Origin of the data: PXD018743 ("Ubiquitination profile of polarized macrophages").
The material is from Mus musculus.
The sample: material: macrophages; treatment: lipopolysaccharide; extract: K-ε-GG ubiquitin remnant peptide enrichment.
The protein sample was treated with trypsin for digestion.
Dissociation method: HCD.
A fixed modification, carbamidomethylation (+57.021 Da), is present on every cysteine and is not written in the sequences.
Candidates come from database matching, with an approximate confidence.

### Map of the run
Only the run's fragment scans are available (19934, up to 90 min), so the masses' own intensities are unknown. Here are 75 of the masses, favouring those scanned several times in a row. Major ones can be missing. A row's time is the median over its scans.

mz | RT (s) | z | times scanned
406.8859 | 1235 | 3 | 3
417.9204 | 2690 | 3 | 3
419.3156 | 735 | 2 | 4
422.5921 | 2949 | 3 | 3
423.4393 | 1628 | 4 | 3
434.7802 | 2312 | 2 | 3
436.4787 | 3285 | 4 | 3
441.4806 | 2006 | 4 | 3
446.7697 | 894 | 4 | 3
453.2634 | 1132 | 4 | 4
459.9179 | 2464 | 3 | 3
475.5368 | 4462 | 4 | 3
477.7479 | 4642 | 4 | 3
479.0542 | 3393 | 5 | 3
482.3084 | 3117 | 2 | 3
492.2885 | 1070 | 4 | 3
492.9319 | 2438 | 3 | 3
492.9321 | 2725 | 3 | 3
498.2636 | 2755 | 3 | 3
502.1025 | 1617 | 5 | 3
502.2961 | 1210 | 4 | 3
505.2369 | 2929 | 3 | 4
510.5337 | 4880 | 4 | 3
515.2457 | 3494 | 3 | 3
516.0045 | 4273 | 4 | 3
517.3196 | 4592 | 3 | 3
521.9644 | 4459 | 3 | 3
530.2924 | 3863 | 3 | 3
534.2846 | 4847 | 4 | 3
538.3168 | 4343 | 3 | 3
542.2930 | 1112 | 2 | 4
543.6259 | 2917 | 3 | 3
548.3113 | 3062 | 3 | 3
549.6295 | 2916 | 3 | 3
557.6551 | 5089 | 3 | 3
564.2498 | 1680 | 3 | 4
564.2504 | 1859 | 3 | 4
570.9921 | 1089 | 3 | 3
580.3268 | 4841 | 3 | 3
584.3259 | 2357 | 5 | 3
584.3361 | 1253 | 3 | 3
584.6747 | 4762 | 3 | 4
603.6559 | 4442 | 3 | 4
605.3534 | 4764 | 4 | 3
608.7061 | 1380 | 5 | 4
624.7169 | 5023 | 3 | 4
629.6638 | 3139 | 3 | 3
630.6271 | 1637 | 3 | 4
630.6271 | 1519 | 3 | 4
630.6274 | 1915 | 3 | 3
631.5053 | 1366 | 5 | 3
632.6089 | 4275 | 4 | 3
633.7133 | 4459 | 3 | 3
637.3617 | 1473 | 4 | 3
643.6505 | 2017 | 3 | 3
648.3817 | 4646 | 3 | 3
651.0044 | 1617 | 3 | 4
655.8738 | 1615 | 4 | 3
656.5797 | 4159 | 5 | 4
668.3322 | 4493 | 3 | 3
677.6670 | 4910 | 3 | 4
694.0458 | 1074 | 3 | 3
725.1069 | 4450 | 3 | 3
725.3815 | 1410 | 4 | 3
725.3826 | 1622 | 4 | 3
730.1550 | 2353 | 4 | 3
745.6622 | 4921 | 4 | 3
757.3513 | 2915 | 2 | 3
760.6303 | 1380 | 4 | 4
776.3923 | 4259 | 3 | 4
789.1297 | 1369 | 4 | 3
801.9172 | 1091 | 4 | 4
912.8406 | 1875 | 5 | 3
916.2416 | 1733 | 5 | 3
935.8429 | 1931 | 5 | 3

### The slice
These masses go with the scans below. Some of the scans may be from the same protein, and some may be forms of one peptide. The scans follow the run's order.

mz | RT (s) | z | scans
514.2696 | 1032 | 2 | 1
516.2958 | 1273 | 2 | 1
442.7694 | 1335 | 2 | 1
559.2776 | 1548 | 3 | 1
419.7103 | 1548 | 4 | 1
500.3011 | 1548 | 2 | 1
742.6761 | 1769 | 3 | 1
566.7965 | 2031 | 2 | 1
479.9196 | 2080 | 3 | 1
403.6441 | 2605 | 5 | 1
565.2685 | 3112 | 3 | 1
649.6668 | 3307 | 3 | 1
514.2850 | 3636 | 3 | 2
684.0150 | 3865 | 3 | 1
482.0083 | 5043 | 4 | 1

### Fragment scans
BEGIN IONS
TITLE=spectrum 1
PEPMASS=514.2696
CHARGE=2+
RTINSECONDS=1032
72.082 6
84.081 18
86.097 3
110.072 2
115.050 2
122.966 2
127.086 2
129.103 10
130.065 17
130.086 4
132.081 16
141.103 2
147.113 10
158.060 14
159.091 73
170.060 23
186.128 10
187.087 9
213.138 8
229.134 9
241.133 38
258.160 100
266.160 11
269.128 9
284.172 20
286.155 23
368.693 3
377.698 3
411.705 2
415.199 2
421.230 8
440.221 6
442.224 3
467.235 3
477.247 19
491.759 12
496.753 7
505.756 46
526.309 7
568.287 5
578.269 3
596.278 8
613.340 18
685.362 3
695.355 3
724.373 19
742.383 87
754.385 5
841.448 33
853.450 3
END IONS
Labelled peaks:
y1 +K	147.11
y2 +H	284.17
y3 +K(gg)	526.31
y4 +S	613.34
y5 +E	742.38
y6 +V	841.45
y6^2	421.23
b2 +WV	286.16
b3 +E	415.20
y1-H2O	129.10
y1-NH3	130.09
y2-H2O	266.16
y5-H2O	724.37
a2	258.16
precursor-NH3^2	505.76
int SK(gg)H	467.24
int ESK(gg)H	596.28
V immonium	72.08
K-NH3 immonium	84.08
H immonium	110.07
W immonium	159.09
Plausible peptides:
#1 WVESK(gg)HK: confident, 99%
From: Calreticulin (Calr, P14211)

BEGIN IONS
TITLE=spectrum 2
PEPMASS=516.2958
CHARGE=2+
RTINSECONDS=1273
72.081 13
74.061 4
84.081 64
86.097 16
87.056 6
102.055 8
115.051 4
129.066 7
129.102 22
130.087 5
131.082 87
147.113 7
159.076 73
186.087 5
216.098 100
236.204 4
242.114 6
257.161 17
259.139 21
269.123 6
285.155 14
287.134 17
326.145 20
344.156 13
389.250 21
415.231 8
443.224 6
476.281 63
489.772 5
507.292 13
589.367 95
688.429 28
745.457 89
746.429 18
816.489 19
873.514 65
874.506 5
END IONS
Labelled peaks:
y1 +K	147.11
y2 +K(gg)	389.25
y3 +S	476.28
y4 +I	589.37
y5 +V	688.43
y6 +G	745.46
y7 +A	816.49
y8 +G	873.51
b2 +SA	159.08
b3 +G	216.10
b4 +A	287.13
b5 +G	344.16
b6 +V	443.22
y1-H2O	129.10
y1-NH3	130.09
b4-H2O	269.12
b5-H2O	326.15
a2	131.08
a4	259.14
a6	415.23
precursor-H2O^2	507.29
int AG	129.07
int GAG	186.09
int GAGV	285.16
V immonium	72.08
K-NH3 immonium	84.08
L/I immonium	86.10
Plausible peptides:
#1 SAGAGVISK(gg)K: confident, 99%
From: 60S ribosomal export protein NMD3 (Nmd3, Q99L48)

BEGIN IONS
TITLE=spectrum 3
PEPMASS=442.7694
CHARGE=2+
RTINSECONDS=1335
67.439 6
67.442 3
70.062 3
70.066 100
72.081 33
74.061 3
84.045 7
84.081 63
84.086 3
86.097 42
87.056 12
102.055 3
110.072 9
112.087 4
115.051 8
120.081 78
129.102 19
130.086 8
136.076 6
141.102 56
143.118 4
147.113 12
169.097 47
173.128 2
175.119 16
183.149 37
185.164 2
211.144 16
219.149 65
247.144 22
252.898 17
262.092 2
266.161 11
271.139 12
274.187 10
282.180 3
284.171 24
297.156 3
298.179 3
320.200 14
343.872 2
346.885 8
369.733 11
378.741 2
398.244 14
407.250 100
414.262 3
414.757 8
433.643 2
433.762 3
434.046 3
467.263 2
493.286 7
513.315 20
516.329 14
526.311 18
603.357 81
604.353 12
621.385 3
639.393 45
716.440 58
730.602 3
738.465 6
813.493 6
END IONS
Labelled peaks:
y1 +R	175.12
y2 +V	274.19
y3 +K(gg)	516.33
y4 +S	603.36
y5 +L	716.44
y6 +P	813.49
y6^2	407.25
b2 +AP	169.10
b3 +L	282.18
y6-H2O^2	398.24
a2	141.10
precursor-H2O^2	433.76
int PL-CO	183.15
int PL	211.14
P immonium	70.07
V immonium	72.08
L/I immonium	86.10
R-NH3 immonium	112.09
Plausible peptides:
#1 APLSK(gg)VR: confident, 99%
From: 60S ribosomal export protein NMD3 (Nmd3, Q99L48)

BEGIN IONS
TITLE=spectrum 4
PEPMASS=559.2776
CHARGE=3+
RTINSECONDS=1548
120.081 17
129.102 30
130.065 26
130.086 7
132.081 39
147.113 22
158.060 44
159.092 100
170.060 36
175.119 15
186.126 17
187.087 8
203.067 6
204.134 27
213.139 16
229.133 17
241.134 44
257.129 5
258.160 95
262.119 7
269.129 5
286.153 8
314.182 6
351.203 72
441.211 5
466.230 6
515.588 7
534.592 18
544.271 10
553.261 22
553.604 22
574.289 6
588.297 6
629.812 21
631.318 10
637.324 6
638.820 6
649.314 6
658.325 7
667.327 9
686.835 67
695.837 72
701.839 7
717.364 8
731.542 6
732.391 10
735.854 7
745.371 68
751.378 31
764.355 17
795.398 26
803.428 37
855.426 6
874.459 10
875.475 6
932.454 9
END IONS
Relative to scan 1, this peptide measures about 648.29 Da heavier. The peaks in common include scan 1's b2 and y1. Moved by the same mass, divided by the ion's charge: that scan's y2 to 932.45 (y7 here), y6^2 to 745.37 (y11^2 here).
Labelled peaks:
y1 +K	147.11
y2 +G	204.13
y3 +F	351.20
y4 +D	466.23
y5 +S	553.26
y6 +K(gg)	795.40
y7 +H	932.45
y9^2 +SK(gg)	631.32
y10^2 +E	695.84
y11^2 +V	745.37
b2 +WV	286.15
b6^2	441.21
y1-H2O	129.10
y1-NH3	130.09
y10-H2O^2	686.84
a2	258.16
precursor-NH3^3	553.60
int SD	203.07
F immonium	120.08
W immonium	159.09
Plausible peptides:
#1 WVESK(gg)HK(gg)SDFGK: fairly confident, 85%
From: Calreticulin (Calr, P14211)

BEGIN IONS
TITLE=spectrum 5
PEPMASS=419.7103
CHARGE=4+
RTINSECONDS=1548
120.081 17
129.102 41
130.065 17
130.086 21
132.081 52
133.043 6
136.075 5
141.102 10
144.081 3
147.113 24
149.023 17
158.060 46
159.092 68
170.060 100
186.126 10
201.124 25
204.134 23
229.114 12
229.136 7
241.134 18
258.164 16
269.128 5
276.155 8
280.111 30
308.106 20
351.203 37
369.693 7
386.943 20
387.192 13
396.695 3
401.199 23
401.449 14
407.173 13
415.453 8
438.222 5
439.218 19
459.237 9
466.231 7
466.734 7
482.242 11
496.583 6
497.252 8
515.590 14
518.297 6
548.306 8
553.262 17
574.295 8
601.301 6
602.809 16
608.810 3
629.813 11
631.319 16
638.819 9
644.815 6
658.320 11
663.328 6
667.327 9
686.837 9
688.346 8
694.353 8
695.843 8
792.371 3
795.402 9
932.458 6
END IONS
The same neutral mass as scan 4, at another charge and at about the same time. Shared peaks include that scan's y2, y3, y4, y5, y6, y7, y9^2 and y10^2.
Labelled peaks:
y1 +K	147.11
y2 +G	204.13
y3 +F	351.20
y4 +D	466.23
y5 +S	553.26
y6 +K(gg)	795.40
y7 +H	932.46
y7^2	466.73
y9^2 +SK(gg)	631.32
y10^2 +E	695.84
y11^3 +V	497.25
y1-H2O	129.10
y1-NH3	130.09
y10-H2O^2	686.84
precursor-NH3^4	415.45
F immonium	120.08
W immonium	159.09
Plausible peptides:
#1 WVESK(gg)HK(gg)SDFGK: fairly confident, 85%
From: Calreticulin (Calr, P14211)

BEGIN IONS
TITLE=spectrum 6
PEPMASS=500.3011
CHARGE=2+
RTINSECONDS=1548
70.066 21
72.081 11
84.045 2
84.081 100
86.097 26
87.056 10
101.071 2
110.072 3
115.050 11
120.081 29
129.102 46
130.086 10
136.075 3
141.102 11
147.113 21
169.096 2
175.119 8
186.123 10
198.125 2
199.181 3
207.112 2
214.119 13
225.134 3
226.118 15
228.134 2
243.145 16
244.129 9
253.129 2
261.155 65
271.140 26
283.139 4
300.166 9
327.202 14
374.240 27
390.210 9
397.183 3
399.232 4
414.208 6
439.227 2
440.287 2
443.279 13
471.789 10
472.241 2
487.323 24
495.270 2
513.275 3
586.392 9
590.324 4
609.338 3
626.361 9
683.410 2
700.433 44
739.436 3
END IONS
Labelled peaks:
y1 +K	147.11
y2 +N	261.16
y3 +I	374.24
y4 +L	487.32
y5 +V	586.39
y6 +N	700.43
y7^2 +K(gg)	471.79
b2 +GK(gg)	300.17
b3 +N	414.21
b4 +V	513.28
b5 +L	626.36
y1-H2O	129.10
y1-NH3	130.09
y2-H2O	243.15
y2-NH3	244.13
y6-NH3	683.41
b2-NH3	283.14
b3-NH3	397.18
b4-H2O	495.27
b5-NH3	609.34
int NV-CO	186.12
int NV	214.12
int IN	228.13
int NVL	327.20
int NVLI	440.29
V immonium	72.08
K-NH3 immonium	84.08
L/I immonium	86.10
N immonium	87.06
Plausible peptides:
#1 GK(gg)NVLINK: confident, 99%
From: Calreticulin (Calr, P14211)

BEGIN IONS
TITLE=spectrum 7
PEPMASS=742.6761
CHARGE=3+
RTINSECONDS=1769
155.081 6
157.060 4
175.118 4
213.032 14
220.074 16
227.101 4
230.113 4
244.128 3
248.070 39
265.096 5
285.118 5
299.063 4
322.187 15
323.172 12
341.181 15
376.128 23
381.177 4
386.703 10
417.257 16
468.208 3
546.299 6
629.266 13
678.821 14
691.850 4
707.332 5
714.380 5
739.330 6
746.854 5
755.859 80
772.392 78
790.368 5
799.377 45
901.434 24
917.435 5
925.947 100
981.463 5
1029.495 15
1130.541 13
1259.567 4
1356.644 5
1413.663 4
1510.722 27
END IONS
Labelled peaks:
y1 +R	175.12
y2 +K(gg)	417.26
y3 +E	546.30
y5 +PE	772.39
y5^2	386.70
y6 +E	901.43
y7 +Q	1029.50
y8 +T	1130.54
y10 +PE	1356.64
y10^2	678.82
y11 +G	1413.66
y11^2	707.33
y12 +P	1510.72
y12^2	755.86
y13^2 +S	799.38
y16^2 +PGV	925.95
b2 +SC	248.07
b3 +Q	376.13
b6 +PGV	629.27
y12-H2O^2	746.85
y13-H2O^2	790.37
y16-NH3^2	917.44
y17-NH3^2	981.46
a2	220.07
int PG	155.08
int PE	227.10
int TQ	230.11
int GVS	244.13
int PGVS	341.18
int PGPE	381.18
Plausible peptides:
#1 SCQPGVSPGPETQEPEEK(gg)R: confident, 99%
From: FYVE, RhoGEF and PH domain-containing protein 2 (Fgd2, Q8BY35)

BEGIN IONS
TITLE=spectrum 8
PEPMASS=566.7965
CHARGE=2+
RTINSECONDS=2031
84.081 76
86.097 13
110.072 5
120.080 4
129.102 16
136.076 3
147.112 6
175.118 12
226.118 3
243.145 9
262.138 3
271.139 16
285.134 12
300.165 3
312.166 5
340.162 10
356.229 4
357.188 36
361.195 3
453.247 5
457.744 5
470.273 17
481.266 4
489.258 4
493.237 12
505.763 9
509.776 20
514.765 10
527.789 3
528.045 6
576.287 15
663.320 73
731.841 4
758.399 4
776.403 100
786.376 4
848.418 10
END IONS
Labelled peaks:
y1 +R	175.12
y2 +W	361.20
y4 +GA	489.26
y5 +S	576.29
y6 +S	663.32
y7 +L	776.40
y8^2 +K(gg)	509.78
b2 +NK(gg)	357.19
b3 +L	470.27
y7-H2O	758.40
b2-NH3	340.16
b3-NH3	453.25
int K(gg)L	356.23
L/I immonium	86.10
Plausible peptides:
#1 NK(gg)LSSGAWR: confident, 99%
From: FYVE, RhoGEF and PH domain-containing protein 2 (Fgd2, Q8BY35)

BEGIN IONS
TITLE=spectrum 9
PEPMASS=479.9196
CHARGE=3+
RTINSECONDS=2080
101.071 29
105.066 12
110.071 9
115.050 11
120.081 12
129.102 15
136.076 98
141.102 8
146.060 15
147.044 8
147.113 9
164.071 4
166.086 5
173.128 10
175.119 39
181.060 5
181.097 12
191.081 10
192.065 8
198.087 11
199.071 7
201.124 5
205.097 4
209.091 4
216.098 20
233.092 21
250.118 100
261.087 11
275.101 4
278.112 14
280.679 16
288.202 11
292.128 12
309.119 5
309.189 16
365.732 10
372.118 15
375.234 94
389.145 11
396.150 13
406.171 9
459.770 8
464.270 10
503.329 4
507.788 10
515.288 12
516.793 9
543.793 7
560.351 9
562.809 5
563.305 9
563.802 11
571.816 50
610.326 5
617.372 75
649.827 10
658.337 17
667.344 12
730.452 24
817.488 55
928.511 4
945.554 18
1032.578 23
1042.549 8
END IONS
Labelled peaks:
y1 +R	175.12
y2 +I	288.20
y3 +S	375.23
y4 +K(gg)	617.37
y4^2	309.19
y5 +L	730.45
y5^2	365.73
y6 +S	817.49
y7 +Q	945.55
y8 +S	1032.58
y8^2	516.79
b2 +NY	278.11
b3 +Q	406.17
y7-NH3	928.51
y7-H2O^2	464.27
y8-H2O^2	507.79
y9-H2O^2	571.82
b2-NH3	261.09
b3-NH3	389.15
a2	250.12
int SL-CO	173.13
int QS-H2O	198.09
int SL	201.12
int QS	216.10
int YQ	292.13
Q immonium	101.07
Y immonium	136.08
Plausible peptides:
#1 NYQSQSLK(gg)SIR: confident, 99%
From: Toll-like receptor 2 (Tlr2, Q9QUN7)

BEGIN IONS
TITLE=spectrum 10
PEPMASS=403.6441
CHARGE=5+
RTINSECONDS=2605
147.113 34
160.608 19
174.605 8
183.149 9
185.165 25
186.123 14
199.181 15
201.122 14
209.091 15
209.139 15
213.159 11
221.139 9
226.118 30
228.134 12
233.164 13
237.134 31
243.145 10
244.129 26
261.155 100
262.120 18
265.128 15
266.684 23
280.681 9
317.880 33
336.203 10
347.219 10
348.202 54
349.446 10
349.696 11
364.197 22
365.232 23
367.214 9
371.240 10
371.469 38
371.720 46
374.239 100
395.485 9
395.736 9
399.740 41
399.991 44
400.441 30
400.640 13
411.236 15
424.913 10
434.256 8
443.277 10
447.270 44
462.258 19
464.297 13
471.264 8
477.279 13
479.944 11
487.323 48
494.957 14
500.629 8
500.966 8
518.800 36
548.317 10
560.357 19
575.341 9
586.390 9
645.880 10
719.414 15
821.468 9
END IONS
Relative to scan 6, this peptide measures about 1014.60 Da heavier. Shared peaks include that scan's y1, y2, y3, y4 and y5.
Labelled peaks:
y1 +K	147.11
y2 +N	261.16
y3 +I	374.24
y4 +L	487.32
y5 +V	586.39
y8^2 +GKN	443.28
y11^2 +NYK	645.88
y12^2 +F	719.41
y12^3	479.94
b3 +KVH	365.23
b4 +V	464.30
y2-H2O	243.15
y2-NH3	244.13
b3-H2O	347.22
b3-NH3	348.20
b3-NH3^2	174.61
b4-NH3	447.27
b5-NH3	560.36
b5-NH3^2	280.68
b7-NH3	821.47
b7-NH3^2	411.24
int VI-CO	185.17
int KG	186.12
int VH-CO	209.14
int VI	213.16
int IN	228.13
int VH	237.13
int FN	262.12
int VHV	336.20
int YKGK	477.28
Plausible peptides:
#1 KVHVIFNYKGKNVLINK: confident, 99%
From: Calreticulin (Calr, P14211)

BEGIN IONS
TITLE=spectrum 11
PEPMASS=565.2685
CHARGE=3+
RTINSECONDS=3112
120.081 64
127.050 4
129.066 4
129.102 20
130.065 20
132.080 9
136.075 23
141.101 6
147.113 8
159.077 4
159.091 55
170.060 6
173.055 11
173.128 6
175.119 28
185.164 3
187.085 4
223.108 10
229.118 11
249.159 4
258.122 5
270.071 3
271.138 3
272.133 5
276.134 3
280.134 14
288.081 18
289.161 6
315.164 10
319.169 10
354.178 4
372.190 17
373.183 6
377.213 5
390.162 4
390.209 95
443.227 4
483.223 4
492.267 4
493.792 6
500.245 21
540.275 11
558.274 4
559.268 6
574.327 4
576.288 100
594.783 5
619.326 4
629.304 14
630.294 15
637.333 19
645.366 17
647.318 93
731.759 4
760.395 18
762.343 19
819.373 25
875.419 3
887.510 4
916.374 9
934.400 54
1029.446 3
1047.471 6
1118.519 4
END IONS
Labelled peaks:
y1 +R	175.12
y2 +N	289.16
y3 +T	390.21
y4 +W	576.29
y7 +GDA	819.37
y8 +D	934.40
b2 +K(gg)E	372.19
b3 +Q	500.25
b4 +F	647.32
b5 +L	760.40
b6 +D	875.42
b8 +GD	1047.47
b9 +A	1118.52
y2-NH3	272.13
y3-NH3	373.18
y4-H2O	558.27
y4-NH3^2	280.13
y5-H2O^2	315.16
b2-H2O	354.18
b3-NH3	483.22
b4-H2O	629.30
b4-NH3	630.29
precursor-H2O^3	559.27
int DG	173.06
int LD	229.12
int AW	258.12
int QF	276.13
int DGD	288.08
F immonium	120.08
W immonium	159.09
Plausible peptides:
#1 K(gg)EQFLDGDAWTNR: confident, 99%
From: Calreticulin (Calr, P14211)

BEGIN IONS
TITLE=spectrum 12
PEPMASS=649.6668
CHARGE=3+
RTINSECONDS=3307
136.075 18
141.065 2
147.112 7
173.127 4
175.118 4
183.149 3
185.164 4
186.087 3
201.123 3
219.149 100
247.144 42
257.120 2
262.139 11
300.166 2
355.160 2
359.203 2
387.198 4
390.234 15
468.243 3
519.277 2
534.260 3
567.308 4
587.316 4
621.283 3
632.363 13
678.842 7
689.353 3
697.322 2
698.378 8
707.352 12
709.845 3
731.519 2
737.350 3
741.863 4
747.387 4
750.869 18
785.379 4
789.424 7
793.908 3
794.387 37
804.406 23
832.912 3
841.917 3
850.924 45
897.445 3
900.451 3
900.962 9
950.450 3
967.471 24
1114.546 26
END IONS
Labelled peaks:
y1 +K	147.11
y2 +D	262.14
y3 +K	390.23
y4 +E	519.28
y5 +L	632.36
y6 +D	747.39
y7 +G	804.41
y8 +Y	967.47
y9 +F	1114.55
y10^2 +K(gg)	678.84
y11^2 +G	707.35
y12^2 +S	750.87
y13^2 +S	794.39
y14^2 +L	850.92
b2 +FV	247.14
y8-NH3	950.45
y12-H2O^2	741.86
y13-H2O^2	785.38
y14-H2O^2	841.92
a2	219.15
int LS-CO	173.13
int LS	201.12
int GK(gg)	300.17
int SGK(gg)	387.20
Y immonium	136.08
Plausible peptides:
#1 FVLSSGK(gg)FYGDLEKDK: confident, 99%
From: Calreticulin (Calr, P14211)

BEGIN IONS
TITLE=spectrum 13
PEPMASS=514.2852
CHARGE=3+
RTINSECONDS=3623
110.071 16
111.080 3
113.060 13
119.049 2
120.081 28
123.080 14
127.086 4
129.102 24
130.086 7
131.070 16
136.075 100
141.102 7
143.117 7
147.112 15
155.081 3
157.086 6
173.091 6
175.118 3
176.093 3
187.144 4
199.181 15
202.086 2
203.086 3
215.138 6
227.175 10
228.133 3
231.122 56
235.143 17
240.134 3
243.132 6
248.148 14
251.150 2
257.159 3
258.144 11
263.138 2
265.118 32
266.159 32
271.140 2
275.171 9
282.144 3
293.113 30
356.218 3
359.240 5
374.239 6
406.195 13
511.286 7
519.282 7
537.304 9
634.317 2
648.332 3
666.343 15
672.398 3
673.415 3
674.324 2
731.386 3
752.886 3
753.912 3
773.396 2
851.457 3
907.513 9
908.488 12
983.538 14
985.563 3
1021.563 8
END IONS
Labelled peaks:
y1 +K	147.11
y2 +Q	275.17
y3 +V	374.24
y4 +Y	537.30
y5 +E	666.34
y6 +K(gg)	908.49
y7 +L	1021.56
y7^2	511.29
b2 +YE	293.11
b3 +L	406.20
b4 +L	519.28
y1-H2O	129.10
y1-NH3	130.09
y2-H2O	257.16
y2-NH3	258.14
y5-H2O	648.33
a2	265.12
int LL-CO	199.18
int EL-CO	215.14
int LL	227.18
int VQ	228.13
int YV-CO	235.14
int EL	243.13
int YV	263.14
int ELL	356.22
int K(gg)EYV	634.32
Y immonium	136.08
Plausible peptides:
#1 YELLLK(gg)EYVQK isolated at M+1: confident, 99%
From: FYVE, RhoGEF and PH domain-containing protein 2 (Fgd2, Q8BY35)

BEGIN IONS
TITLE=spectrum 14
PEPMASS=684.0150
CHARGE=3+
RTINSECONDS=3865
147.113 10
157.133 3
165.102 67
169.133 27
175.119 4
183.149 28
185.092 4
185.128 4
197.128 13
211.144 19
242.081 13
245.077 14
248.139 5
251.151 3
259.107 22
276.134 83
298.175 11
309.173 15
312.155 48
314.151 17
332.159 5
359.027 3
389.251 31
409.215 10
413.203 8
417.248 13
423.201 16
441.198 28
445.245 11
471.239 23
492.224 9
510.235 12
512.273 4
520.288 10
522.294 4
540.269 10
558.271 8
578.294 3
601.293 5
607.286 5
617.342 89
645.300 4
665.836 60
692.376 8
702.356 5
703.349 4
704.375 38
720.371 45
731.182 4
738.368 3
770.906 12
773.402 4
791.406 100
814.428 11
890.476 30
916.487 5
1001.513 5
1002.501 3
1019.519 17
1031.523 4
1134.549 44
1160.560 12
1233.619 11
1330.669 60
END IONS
Labelled peaks:
y1 +K	147.11
y2 +K(gg)	389.25
y3 +M	520.29
y4 +P	617.34
y4^2	309.17
y5 +S	704.38
y6 +S	791.41
y7 +V	890.48
y8 +E	1019.52
y9 +D	1134.55
y10 +V	1233.62
y11 +P	1330.67
y11^2	665.84
y13^2 +PL	770.91
y14^2 +S	814.43
b2 +FQ	276.13
b3 +F	423.20
b4 +S	510.24
b5 +P	607.29
b6 +L	720.37
b8 +PV	916.49
b9 +D	1031.52
b10 +E	1160.56
y6-H2O	773.40
y8-H2O	1001.51
y8-NH3	1002.50
b2-NH3	259.11
b4-H2O	492.22
b6-H2O	702.36
b6-NH3	703.35
a2	248.14
a6	692.38
int PV-CO	169.13
int PL-CO	183.15
int SP	185.09
int PV	197.13
int PL	211.14
int DE	245.08
int SPL	298.18
int PVD	312.16
int FSP-H2O	314.15
int FSP	332.16
int PVDE	441.20
int FSPL	445.25
int PMK(gg)	471.24
int PLPVD	522.29
int PVDEV	540.27
int SPMK(gg)	558.27
Plausible peptides:
#1 FQFSPLPVDEVSSPMK(gg)K: confident, 99%
From: Toll-like receptor 2 (Tlr2, Q9QUN7)

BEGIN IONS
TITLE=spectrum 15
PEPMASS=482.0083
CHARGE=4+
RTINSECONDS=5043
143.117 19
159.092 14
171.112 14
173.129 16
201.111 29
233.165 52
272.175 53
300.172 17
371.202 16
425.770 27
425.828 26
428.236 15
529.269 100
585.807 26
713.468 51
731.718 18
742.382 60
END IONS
Labelled peaks:
y3 +SHK	371.20
y5 +EK(gg)	742.38
y6^2 +I	428.24
y8^2 +DS	529.27
y9^2 +I	585.81
b2 +WI	300.17
a2	272.18
W immonium	159.09
Plausible peptides:
#1 WIIDNIIDSIEK(gg)SHK: fairly confident, 90%
From: Toll-like receptor 2 (Tlr2, Q9QUN7)

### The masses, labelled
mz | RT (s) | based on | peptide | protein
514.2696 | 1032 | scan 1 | WVESK(gg)HK | Calr
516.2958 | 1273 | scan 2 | SAGAGVISK(gg)K | Nmd3
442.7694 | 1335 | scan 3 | APLSK(gg)VR | Nmd3
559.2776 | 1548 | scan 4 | WVESK(gg)HK(gg)SDFGK | Calr
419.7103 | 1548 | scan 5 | WVESK(gg)HK(gg)SDFGK | Calr
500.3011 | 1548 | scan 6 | GK(gg)NVLINK | Calr
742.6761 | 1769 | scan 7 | SCQPGVSPGPETQEPEEK(gg)R | Fgd2
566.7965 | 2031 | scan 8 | NK(gg)LSSGAWR | Fgd2
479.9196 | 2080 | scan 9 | NYQSQSLK(gg)SIR | Tlr2
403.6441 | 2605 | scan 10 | KVHVIFNYKGKNVLINK | Calr
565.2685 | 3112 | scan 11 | K(gg)EQFLDGDAWTNR | Calr
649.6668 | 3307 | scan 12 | FVLSSGK(gg)FYGDLEKDK | Calr
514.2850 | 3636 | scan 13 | YELLLK(gg)EYVQK isolated at M+1 | Fgd2
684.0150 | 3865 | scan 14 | FQFSPLPVDEVSSPMK(gg)K | Tlr2
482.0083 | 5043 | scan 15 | WIIDNIIDSIEK(gg)SHK | Tlr2

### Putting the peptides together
- Scans 1, 4, 5, 6, 10, 11 and 12: 6 peptides of Calreticulin (Calr, P14211). These scans cover residues 24-64 and 143-159 of its 416 residues.
- Scans 2 and 3: 2 peptides of 60S ribosomal export protein NMD3 (Nmd3, Q99L48). These scans cover residues 88-94 and 330-339 of its 503 residues.
- Scans 7, 8 and 13: 3 peptides of FYVE, RhoGEF and PH domain-containing protein 2 (Fgd2, Q8BY35). These scans cover residues 77-85, 87-105 and 252-262 of its 655 residues.
- Scans 9, 14 and 15: 3 peptides of Toll-like receptor 2 (Tlr2, Q9QUN7). These scans cover residues 188-198, 237-253 and 684-698 of its 784 residues.